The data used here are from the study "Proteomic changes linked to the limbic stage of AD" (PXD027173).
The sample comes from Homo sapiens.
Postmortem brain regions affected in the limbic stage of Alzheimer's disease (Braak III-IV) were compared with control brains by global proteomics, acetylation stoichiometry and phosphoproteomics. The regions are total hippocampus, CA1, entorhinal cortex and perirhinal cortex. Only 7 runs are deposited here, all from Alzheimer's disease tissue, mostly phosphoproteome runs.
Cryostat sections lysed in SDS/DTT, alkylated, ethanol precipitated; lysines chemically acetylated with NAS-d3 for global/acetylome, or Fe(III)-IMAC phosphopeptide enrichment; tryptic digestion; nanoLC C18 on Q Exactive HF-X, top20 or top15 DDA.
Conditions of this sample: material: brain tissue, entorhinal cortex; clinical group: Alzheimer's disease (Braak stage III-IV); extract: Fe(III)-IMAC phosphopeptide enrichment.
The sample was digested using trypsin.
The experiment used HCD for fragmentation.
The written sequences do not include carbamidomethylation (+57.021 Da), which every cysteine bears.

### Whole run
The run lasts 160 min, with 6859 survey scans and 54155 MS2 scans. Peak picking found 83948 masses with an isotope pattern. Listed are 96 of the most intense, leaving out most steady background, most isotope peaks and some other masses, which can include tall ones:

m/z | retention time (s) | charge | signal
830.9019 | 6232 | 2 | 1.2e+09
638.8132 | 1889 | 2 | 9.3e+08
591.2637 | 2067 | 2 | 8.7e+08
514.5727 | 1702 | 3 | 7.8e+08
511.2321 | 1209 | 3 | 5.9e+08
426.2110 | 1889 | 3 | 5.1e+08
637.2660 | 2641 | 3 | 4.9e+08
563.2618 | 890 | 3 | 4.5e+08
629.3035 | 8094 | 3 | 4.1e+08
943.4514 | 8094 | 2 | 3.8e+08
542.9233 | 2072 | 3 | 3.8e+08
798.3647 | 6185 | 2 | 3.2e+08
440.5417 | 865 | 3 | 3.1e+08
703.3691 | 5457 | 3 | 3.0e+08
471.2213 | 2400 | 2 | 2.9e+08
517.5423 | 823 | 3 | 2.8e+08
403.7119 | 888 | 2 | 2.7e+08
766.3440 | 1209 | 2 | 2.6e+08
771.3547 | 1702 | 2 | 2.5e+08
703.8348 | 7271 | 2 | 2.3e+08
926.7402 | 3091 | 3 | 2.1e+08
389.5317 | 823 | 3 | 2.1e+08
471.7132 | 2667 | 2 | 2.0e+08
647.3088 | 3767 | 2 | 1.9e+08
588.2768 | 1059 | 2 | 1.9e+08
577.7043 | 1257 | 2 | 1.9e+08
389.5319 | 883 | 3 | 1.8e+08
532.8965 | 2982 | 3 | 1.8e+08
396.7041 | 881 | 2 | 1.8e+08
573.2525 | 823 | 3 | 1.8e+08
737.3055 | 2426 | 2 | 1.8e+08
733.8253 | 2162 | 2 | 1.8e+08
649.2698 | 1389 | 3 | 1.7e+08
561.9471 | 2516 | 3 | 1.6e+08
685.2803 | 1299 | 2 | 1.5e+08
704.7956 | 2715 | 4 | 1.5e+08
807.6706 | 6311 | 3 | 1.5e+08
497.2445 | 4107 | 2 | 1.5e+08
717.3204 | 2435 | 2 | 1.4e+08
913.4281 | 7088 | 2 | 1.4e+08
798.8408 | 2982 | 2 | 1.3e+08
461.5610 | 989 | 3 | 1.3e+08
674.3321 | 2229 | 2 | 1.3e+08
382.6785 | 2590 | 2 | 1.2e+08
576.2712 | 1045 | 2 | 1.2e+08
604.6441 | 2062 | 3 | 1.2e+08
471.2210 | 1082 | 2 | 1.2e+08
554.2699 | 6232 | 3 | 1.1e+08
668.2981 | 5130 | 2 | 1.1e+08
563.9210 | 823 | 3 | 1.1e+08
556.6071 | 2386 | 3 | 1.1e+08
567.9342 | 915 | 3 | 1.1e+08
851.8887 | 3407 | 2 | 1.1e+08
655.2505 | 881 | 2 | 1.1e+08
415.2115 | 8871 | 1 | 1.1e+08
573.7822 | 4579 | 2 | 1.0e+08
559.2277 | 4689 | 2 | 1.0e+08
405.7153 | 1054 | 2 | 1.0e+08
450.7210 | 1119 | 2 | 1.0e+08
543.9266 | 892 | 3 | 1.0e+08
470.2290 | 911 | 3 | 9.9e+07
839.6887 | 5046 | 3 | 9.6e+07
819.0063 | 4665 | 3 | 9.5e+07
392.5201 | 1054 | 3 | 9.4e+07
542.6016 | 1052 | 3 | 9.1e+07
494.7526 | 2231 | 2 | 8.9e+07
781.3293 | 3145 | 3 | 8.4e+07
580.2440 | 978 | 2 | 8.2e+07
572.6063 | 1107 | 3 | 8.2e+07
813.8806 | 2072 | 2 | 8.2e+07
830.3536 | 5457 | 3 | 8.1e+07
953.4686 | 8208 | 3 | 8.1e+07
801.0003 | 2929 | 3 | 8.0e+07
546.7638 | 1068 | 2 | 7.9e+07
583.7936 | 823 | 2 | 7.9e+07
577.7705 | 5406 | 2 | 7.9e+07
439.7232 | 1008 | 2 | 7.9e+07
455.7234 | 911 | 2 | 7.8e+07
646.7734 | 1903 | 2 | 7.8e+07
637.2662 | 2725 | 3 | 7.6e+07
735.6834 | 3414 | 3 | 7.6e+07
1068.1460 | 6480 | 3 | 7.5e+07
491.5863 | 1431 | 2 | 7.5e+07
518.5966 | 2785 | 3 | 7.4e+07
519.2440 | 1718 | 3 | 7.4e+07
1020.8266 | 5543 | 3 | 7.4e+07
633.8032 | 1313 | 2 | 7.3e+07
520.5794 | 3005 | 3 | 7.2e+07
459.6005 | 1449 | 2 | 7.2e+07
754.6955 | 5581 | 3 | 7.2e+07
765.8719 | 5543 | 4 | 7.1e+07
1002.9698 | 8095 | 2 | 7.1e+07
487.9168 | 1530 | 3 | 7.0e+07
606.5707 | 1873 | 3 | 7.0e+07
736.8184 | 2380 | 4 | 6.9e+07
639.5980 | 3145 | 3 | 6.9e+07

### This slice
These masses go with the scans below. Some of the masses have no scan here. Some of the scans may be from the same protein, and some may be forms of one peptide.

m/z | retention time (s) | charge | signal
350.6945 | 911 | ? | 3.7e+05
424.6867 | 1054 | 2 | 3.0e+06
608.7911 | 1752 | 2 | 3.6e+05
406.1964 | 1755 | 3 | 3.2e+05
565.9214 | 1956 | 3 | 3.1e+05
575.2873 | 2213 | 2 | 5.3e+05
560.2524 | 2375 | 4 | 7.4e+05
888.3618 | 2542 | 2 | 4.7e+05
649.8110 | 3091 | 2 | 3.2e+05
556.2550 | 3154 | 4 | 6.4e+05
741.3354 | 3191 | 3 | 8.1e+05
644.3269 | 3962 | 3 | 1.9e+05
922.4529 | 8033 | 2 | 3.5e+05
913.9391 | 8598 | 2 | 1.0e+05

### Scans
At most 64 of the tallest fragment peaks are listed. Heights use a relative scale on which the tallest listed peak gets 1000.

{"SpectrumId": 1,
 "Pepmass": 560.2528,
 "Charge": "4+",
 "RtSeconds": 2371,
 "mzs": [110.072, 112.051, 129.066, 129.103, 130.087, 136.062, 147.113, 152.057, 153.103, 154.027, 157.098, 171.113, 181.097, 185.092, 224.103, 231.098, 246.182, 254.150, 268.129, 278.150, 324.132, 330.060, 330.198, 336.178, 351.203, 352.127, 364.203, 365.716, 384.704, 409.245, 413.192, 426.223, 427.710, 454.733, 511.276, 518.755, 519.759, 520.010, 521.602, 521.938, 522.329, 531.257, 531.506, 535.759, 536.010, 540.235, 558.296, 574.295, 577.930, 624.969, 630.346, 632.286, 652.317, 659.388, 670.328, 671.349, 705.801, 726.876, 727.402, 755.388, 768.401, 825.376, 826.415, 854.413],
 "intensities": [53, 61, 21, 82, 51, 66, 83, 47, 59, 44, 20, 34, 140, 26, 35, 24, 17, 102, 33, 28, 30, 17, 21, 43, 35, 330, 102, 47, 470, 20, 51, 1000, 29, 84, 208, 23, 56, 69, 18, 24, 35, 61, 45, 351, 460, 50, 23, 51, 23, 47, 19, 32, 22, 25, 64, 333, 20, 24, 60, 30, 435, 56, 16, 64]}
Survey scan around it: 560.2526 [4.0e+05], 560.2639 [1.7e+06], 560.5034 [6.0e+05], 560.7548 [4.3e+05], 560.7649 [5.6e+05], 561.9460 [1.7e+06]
Best match: SPT[+79.9663]HEKN[+0.9840]TM[+15.9949]GAQEAHIYVK
Confidence in the match: highly likely, 85%
Fragment annotation:
ion	m/z
p-H3PO4++++ 13C	536.010
p-H3PO4++++	535.759
y1	147.113
y1-H2O	129.103
immonium H	110.072
y1-NH3	130.087
y6++	365.716
y16+++	624.969
y4	522.329
b3-H3PO4	268.129
b2	185.092
y5	659.388
y10++	558.296
y5++	330.198
a2	157.098
b13-H3PO4++	705.801
y3	409.245
y2	246.182

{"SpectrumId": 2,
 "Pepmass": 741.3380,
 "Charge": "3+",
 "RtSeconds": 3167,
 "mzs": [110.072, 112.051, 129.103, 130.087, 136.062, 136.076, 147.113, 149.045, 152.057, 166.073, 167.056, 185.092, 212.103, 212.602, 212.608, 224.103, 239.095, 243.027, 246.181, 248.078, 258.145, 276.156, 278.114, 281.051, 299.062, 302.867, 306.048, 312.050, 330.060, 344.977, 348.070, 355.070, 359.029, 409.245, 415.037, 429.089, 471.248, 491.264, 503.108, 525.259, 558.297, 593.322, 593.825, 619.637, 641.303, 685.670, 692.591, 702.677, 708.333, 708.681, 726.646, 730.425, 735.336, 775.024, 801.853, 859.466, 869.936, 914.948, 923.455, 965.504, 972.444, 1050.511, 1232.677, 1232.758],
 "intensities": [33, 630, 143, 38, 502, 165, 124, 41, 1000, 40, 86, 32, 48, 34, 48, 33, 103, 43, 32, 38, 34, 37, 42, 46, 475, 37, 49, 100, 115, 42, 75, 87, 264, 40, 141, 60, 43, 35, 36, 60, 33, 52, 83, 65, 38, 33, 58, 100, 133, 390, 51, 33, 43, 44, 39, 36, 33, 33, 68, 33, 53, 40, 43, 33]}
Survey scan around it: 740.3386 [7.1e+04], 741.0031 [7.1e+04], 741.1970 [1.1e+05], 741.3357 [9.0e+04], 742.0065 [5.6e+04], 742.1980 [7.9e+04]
Relative to scan 1, the neutral mass is about 15.99 Da lighter. Recurring here: scan 1's b2, y1, y2, y3 and y10++.
Best match: SPTHEKN[+0.9840]T[+79.9663]MGAQEAHIYVK
Confidence in the match: more likely than not, 80%
Fragment annotation:
ion	m/z
p-H3PO4+++	708.681
immonium Y	136.076
y1-H2O	129.103
y1	147.113
b4++	212.103
p-H2O+++	735.336
y3	409.245
b15-H3PO4++	801.853
y1-NH3	130.087
y7	859.466
a3	258.145
y10++	558.297
y6	730.425
immonium H	110.072
b2	185.092
y2	246.181

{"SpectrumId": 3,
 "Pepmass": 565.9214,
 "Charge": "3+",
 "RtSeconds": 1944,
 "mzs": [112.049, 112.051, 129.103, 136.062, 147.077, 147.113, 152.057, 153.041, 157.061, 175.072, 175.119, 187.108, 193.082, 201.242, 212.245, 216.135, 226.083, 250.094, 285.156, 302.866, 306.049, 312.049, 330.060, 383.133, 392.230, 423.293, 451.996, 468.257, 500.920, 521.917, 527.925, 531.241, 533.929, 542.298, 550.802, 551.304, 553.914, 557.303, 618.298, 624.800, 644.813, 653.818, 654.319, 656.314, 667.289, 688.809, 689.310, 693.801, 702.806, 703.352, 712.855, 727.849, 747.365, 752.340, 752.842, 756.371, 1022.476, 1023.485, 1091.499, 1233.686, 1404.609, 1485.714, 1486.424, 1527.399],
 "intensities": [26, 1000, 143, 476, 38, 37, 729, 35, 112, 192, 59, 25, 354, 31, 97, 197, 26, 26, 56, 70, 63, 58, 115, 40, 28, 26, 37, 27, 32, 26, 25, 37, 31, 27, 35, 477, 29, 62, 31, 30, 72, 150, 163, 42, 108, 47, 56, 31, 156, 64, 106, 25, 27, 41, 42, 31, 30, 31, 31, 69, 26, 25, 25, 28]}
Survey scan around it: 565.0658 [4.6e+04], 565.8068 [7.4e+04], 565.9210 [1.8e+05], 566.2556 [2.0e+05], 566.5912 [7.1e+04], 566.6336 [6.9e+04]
Best match: SKS[+79.9663]PPKSPEEEGAVSS
Confidence in the match: highly likely, 85%
Fragment annotation:
ion	m/z
y2	193.082
b2	216.135
y2-H2O	175.072
b13-H3PO4++ 13C	654.319
b13++	702.806
b13-H3PO4++	653.818
b12++	667.289
b14-H3PO4++	703.352
b3-H3PO4	285.156
b14++ 13C	752.842
b14++	752.340
b3	383.133
y6-H2O	531.241
b12-H3PO4++	618.298
b13-H2O++	693.801
b13	1404.609

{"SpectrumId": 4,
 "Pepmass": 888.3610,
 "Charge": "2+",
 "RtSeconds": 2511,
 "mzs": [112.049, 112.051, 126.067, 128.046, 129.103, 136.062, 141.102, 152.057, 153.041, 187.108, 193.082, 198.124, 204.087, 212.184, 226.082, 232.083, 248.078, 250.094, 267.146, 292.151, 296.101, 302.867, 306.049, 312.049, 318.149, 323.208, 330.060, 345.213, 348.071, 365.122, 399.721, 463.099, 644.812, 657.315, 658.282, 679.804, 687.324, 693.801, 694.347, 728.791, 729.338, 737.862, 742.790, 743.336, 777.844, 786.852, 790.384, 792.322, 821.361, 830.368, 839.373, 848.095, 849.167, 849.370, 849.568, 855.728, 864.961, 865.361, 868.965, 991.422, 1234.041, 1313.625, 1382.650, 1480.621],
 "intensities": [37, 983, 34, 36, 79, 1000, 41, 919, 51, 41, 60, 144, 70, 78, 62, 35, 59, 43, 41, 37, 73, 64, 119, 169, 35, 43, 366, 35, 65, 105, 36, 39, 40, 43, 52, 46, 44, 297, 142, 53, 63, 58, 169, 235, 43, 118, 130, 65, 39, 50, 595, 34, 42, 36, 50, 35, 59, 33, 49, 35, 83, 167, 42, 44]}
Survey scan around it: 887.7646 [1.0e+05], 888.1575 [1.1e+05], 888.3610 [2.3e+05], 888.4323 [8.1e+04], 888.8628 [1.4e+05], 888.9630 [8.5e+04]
Against scan 3, this peptide measures about 79.97 Da heavier. Shared peaks include scan 3's y2. Shifted by that mass, divided by the ion's charge: scan 3's b2 to 296.101, b3 to 463.099, b13++ to 742.790, b14++ to 792.322.
Best match: S[+79.9663]KS[+79.9663]PPKSPEEEGAVSS
Confidence in the match: highly likely, 90%
Fragment annotation:
ion	m/z
p-H3PO4++	839.373
b13-H3PO4++	693.801
b14-H3PO4++	743.336
b13++	742.790
y13	1313.625
b2-H3PO4	198.124
b15-H3PO4++	786.852
b3-H3PO4	365.122
b2	296.101
b14++	792.322
y2	193.082
b12-H3PO4++	658.282
b6-H3PO4	687.324
y14	1480.621
y13++	657.315
PPK internal	323.208
y14-H3PO4	1382.650
b3	463.099
y3	292.151
y10	991.422

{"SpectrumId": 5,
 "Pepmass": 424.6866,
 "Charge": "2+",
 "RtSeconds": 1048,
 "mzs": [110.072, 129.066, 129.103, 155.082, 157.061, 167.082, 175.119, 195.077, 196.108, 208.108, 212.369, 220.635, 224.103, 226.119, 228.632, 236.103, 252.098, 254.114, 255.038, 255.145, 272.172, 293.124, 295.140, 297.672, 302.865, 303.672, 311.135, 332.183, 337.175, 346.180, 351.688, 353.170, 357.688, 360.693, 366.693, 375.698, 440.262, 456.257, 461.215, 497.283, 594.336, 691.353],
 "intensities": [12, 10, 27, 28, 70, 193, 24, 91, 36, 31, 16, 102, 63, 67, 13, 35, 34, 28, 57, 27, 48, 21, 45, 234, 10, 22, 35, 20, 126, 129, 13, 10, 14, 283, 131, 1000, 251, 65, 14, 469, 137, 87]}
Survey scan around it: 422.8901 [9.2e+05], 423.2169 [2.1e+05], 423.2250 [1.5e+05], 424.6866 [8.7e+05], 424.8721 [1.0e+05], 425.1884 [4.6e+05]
Best match: SS[+79.9663]PGPAPR
Confidence in the match: highly likely, 90%
Lower-ranked matches: S[+79.9663]SPGPAPR (less likely, 5%)
Localization is not certain.
Fragment annotation, taking the likeliest candidate:
ion	m/z
p-H3PO4++	375.698
y5	497.283
y4	440.262
y6++	297.672
y6	594.336
y4++	220.635
b2-H3PO4	157.061
GPA internal	226.119
b2	255.038
y2	272.172
b4-H3PO4	311.135
b3-H3PO4	254.114
PG internal	155.082
y2-NH3	255.145
y1	175.119
y7-H3PO4++	332.183

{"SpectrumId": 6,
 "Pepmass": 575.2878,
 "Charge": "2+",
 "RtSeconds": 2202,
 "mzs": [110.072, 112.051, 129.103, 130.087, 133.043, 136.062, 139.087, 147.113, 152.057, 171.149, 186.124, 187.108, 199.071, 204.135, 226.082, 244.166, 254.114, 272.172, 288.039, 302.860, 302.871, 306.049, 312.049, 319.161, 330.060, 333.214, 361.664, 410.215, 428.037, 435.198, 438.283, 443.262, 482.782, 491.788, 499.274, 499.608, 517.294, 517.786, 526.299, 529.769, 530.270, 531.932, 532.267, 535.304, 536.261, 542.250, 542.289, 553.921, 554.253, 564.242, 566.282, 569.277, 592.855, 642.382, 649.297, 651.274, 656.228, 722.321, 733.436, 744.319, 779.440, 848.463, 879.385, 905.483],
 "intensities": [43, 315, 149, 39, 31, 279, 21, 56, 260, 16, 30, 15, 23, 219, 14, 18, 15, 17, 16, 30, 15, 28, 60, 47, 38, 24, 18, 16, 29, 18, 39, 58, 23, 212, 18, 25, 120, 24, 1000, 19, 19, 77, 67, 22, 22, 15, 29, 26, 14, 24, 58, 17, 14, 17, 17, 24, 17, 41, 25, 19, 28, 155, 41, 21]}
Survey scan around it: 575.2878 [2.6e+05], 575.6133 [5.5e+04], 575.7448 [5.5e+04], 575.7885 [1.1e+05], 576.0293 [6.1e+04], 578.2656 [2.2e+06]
Best match: S[+79.9663]PSRPILDGK
Confidence in the match: almost certain, 98%
Fragment annotation:
ion	m/z
p-H3PO4++	526.299
y2	204.135
y9++	491.788
b8-H3PO4	848.463
y1-H2O	129.103
p-H2O++	566.282
y8++	443.262
y1	147.113
y3	319.161
y1-NH3	130.087
y2-H2O	186.124
b7-H3PO4	733.436
y9-H2O++	482.782
b9-H3PO4	905.483
y6	642.382
b4-H3PO4	410.215
y2-NH3	187.108
b3-H3PO4	254.114

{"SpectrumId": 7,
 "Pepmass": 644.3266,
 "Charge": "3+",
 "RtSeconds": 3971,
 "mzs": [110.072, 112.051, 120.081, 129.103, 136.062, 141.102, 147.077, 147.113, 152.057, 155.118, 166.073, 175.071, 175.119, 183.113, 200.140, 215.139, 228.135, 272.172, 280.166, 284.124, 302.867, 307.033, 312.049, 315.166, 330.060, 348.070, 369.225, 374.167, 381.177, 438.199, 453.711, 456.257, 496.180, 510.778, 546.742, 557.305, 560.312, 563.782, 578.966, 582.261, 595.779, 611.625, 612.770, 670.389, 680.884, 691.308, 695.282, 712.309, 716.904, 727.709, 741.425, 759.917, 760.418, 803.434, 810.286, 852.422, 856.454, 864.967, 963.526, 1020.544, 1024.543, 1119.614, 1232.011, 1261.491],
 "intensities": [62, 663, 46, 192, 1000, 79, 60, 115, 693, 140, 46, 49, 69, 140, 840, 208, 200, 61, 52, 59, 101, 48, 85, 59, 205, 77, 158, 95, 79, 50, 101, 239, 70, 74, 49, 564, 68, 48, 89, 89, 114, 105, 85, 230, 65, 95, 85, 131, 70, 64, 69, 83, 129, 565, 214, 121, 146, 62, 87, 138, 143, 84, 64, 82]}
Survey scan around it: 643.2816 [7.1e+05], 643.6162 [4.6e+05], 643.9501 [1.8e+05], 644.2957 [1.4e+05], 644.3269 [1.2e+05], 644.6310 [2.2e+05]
Best match: NISSAQIVGPGPKPEAS[+79.9663]AK
Confidence in the match: highly likely, 90%
Fragment annotation:
ion	m/z
a2	200.140
y17-H3PO4++	803.434
b2	228.135
y1-H2O	129.103
b11	1024.543
y11-H3PO4	1020.544
y16-H3PO4++ 13C	760.418
y17++	852.422
y1	147.113
SSAQ internal	374.167
y10-H3PO4	963.526
y12-H3PO4	1119.614
y16-H3PO4++	759.917
y11-H3PO4++	510.778
y12-H3PO4++	560.312
y14-H3PO4++	680.884
b3	315.166

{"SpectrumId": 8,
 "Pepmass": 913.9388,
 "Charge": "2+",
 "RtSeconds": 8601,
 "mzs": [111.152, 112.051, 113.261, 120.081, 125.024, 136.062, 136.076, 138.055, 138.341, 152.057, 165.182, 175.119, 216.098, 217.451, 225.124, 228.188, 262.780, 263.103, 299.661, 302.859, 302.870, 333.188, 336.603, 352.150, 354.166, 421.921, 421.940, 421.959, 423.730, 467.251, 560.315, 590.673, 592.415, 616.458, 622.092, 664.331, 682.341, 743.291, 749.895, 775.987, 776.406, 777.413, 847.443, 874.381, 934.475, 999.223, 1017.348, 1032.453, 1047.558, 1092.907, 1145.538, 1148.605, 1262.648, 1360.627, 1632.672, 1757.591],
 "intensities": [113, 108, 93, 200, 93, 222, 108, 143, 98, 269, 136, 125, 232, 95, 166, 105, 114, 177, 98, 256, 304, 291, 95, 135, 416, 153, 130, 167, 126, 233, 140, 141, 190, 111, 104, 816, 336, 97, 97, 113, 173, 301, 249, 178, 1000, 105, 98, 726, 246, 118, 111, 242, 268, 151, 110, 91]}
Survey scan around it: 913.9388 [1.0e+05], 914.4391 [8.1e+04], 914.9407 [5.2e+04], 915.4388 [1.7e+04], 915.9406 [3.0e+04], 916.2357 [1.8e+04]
Best match: [-17.0265]-QIEINTISAS[+79.9663]FGGLASR
Confidence in the match: almost certain, 99%
Fragment annotation:
ion	m/z
y10-H3PO4	934.475
b6-H2O	664.331
y10	1032.453
b3	354.166
b6	682.341
b7-H2O	777.413
y3	333.188
y13-H3PO4	1262.648
y9-H3PO4	847.443
y11-H3PO4	1047.558
y12-H3PO4	1148.605
b4	467.251
NT internal	216.098
immonium F	120.081
y8	874.381
y8-H3PO4	776.406
b2	225.124
y13	1360.627
y6	560.315
y1	175.119
y11	1145.538

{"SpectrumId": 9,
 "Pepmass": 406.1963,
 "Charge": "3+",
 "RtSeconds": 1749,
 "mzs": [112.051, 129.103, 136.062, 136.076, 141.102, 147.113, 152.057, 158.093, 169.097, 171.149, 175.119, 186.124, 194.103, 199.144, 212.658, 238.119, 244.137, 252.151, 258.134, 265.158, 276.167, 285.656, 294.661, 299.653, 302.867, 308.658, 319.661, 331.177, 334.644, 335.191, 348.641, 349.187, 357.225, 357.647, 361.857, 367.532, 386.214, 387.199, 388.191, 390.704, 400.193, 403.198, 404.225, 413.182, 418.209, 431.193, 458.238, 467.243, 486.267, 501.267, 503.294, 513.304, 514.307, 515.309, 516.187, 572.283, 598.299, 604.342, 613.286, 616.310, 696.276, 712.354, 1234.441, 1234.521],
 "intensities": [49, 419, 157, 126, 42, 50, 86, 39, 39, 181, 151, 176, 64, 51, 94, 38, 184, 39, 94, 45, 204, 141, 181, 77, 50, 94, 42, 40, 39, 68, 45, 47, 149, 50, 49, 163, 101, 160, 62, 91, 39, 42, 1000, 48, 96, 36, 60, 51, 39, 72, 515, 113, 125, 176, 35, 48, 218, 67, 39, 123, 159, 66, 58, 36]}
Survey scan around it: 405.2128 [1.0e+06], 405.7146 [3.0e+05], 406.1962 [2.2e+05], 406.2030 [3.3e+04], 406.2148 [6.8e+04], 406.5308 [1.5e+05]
Best match: GKYS[+79.9663]PTVQTR
Confidence in the match: almost certain, 99%
Fragment annotation:
ion	m/z
y3	404.225
y4	503.294
y2	276.167
b2	186.124
y3-NH3	387.199
b6-H2O	696.276
y1	175.119
immonium Y	136.076
b6-H3PO4	616.310
y3-H2O	386.214
b4-H3PO4	418.209
b5-H3PO4++	258.134
b6-H3PO4++	308.658
y5	604.342
y3-NH3++	194.103
y8-H3PO4++	467.243
b6++	357.647
b3	349.187
b6-H2O++	348.641
b3-H2O	331.177
p-H2O+++	400.193
y4-NH3	486.267
y1-NH3	158.093
y4++	252.151
b2-NH3	169.097
b4	516.187

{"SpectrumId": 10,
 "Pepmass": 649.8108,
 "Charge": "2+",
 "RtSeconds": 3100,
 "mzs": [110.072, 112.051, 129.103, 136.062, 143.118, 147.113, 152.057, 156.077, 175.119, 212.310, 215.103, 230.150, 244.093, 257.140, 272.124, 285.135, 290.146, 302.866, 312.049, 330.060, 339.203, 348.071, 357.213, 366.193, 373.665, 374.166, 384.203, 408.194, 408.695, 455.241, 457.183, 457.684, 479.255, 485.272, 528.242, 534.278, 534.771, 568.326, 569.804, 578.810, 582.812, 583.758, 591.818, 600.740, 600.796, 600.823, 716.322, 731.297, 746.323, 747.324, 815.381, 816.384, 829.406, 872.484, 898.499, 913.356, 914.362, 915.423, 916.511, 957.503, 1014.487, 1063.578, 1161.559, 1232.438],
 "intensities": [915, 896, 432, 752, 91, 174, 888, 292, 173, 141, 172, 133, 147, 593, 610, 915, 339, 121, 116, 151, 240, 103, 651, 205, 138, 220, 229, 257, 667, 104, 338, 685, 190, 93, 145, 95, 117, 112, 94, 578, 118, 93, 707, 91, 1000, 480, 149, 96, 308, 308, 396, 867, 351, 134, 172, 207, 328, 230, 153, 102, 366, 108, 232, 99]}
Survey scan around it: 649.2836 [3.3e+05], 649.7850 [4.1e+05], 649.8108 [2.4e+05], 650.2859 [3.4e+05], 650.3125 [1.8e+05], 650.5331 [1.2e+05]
Best match: HFVALSTNTT[+79.9663]K
Confidence in the match: about even, 55%
Lower-ranked matches: HFVALS[+79.9663]TNTTK (less likely, 25%); HFVALSTNT[+79.9663]TK (less likely, 10%); HFVALST[+79.9663]NTTK (less likely, 10%)
Localization is not certain.
Fragment annotation, taking the likeliest candidate:
ion	m/z
immonium H	110.072
b2	285.135
a2	257.140
p-H3PO4++	600.823
y1-H2O	129.103
y9	1014.487
y10	1161.559
y8	915.423
b3	384.203
b3-H2O	366.193
y1	147.113
y9-H3PO4	916.511
y2-H3PO4	230.150
b5	568.326
y10-H3PO4	1063.578
b4	455.241
y6	731.297

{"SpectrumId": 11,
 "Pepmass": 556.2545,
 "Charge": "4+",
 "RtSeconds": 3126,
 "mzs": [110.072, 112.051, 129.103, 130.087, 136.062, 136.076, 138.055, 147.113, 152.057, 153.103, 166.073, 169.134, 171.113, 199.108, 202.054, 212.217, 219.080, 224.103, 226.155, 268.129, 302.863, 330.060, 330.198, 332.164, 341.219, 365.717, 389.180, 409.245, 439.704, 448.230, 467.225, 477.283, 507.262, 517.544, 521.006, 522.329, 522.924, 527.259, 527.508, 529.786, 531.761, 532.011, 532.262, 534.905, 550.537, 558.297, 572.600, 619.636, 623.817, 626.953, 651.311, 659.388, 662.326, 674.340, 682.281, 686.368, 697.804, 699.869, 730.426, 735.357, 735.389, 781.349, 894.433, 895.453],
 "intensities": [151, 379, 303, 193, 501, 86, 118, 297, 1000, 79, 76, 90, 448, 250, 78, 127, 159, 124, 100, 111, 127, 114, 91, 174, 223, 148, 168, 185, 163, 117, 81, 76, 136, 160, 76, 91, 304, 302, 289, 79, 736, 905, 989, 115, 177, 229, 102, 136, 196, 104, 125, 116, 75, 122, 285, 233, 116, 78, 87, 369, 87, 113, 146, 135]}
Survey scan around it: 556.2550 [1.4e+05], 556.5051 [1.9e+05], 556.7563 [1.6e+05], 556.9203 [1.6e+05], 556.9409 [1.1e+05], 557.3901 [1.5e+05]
Compared with scan 1, the neutral mass is about 15.99 Da lighter. Shared peaks include scan 1's y1, y3, y4, y5, y5++, y6++ and y10++. Moved by the same mass, divided by the ion's charge: scan 1's y16+++ to 619.636.
Best match: S[+79.9663]PTHEKN[+0.9840]TMGAQEAHIYVK
Confidence in the match: highly likely, 90%
Fragment annotation:
ion	m/z
p-H3PO4++++ 13C2	532.262
p-H3PO4++++ 13C	532.011
p-H3PO4++++	531.761
y1-H2O	129.103
y1	147.113
y10++	558.297
y11++	623.817
y1-NH3	130.087
y3	409.245
b7-H3PO4++	389.180
b8-H3PO4++	439.704
immonium H	110.072
y6++	365.717
y16+++	619.636
y12++	674.340
y5	659.388
b13-H3PO4++	697.804
b3-H3PO4	268.129
y5++	330.198
y4	522.329
y6	730.426
immonium Y	136.076
y9++	529.786
b6-H3PO4	662.326

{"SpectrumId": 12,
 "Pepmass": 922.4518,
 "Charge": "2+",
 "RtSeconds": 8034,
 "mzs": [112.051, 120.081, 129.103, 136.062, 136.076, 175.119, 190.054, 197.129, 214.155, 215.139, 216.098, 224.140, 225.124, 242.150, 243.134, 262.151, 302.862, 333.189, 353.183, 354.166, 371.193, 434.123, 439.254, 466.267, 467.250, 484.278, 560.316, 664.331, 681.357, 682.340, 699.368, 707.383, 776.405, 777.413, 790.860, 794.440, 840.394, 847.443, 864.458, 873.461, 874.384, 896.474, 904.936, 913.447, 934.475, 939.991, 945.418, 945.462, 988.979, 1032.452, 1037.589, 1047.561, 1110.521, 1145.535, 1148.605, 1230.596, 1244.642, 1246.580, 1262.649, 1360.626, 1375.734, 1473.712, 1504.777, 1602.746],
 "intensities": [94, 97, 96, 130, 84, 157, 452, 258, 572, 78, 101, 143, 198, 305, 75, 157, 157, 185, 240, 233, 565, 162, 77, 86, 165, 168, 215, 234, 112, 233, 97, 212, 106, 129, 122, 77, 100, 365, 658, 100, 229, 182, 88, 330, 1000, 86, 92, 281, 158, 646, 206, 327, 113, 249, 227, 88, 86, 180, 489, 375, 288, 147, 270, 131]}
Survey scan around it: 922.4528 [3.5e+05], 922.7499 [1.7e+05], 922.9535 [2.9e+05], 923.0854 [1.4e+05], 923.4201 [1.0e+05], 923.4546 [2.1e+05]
Relative to scan 8, the neutral mass is about 17.03 Da heavier. Shared peaks include that scan's y1, y3, y6, y8, y10, y11 and y13. Shifted by that mass: scan 8's b2 to 242.150, b3 to 371.193, b4 to 484.278, b6 to 699.368.
Best match: QIEINTISAS[+79.9663]FGGLASR
Confidence in the match: almost certain, 99%
Fragment annotation:
ion	m/z
y10-H3PO4	934.475
y10	1032.452
a2	214.155
b3	371.193
y13-H3PO4	1262.649
y13	1360.626
y9-H3PO4	847.443
p-H2O++	913.447
y11-H3PO4	1047.561
b2	242.150
y14-H3PO4	1375.734
y15-H3PO4	1504.777
TI-H2O internal	197.129
y11	1145.535
b3-H2O	353.183
b3-NH3	354.166
b6-NH3	682.340
y8	874.384
y12-H3PO4	1148.605
y6	560.316
y7	707.383
b2-NH3	225.124
y3	333.189
y12	1246.580
b4	484.278
b4-NH3	467.250
y2	262.151
y1	175.119
y14	1473.712
b2-H2O	224.140
y15	1602.746
b6-H2O	681.357
y8-H3PO4	776.405
NT internal	216.098
p-H3PO4++	873.461
immonium F	120.081
b6	699.368
y9	945.418
b4-H2O	466.267
TI internal	215.139
b7-H2O	794.440
IE internal	243.134

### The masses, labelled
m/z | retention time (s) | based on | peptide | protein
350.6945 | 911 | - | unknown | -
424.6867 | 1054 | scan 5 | SS[+79.9663]PGPAPR (site uncertain) | TMEM245
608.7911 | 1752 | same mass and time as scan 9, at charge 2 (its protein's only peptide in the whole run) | GKYS[+79.9663]PTVQTR | PPL (rests on one peptide)
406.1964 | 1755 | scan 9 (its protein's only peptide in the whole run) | GKYS[+79.9663]PTVQTR | PPL (rests on one peptide)
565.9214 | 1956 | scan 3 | SKS[+79.9663]PPKSPEEEGAVSS | SRSF2
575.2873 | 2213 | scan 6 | S[+79.9663]PSRPILDGK | OPHN1
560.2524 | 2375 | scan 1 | SPT[+79.9663]HEKN[+0.9840]TM[+15.9949]GAQEAHIYVK | OPALIN
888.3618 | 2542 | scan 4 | S[+79.9663]KS[+79.9663]PPKSPEEEGAVSS | SRSF2
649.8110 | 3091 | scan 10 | HFVALSTNTT[+79.9663]K (site uncertain) | GPI
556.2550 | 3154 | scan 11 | S[+79.9663]PTHEKN[+0.9840]TMGAQEAHIYVK | OPALIN
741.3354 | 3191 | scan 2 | SPTHEKN[+0.9840]T[+79.9663]MGAQEAHIYVK (uncertain) | OPALIN, if the peptide is right
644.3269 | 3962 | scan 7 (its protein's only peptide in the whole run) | NISSAQIVGPGPKPEAS[+79.9663]AK | IST1 (rests on one peptide)
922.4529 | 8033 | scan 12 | QIEINTISAS[+79.9663]FGGLASR | GSS
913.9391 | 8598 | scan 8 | [-17.0265]-QIEINTISAS[+79.9663]FGGLASR | GSS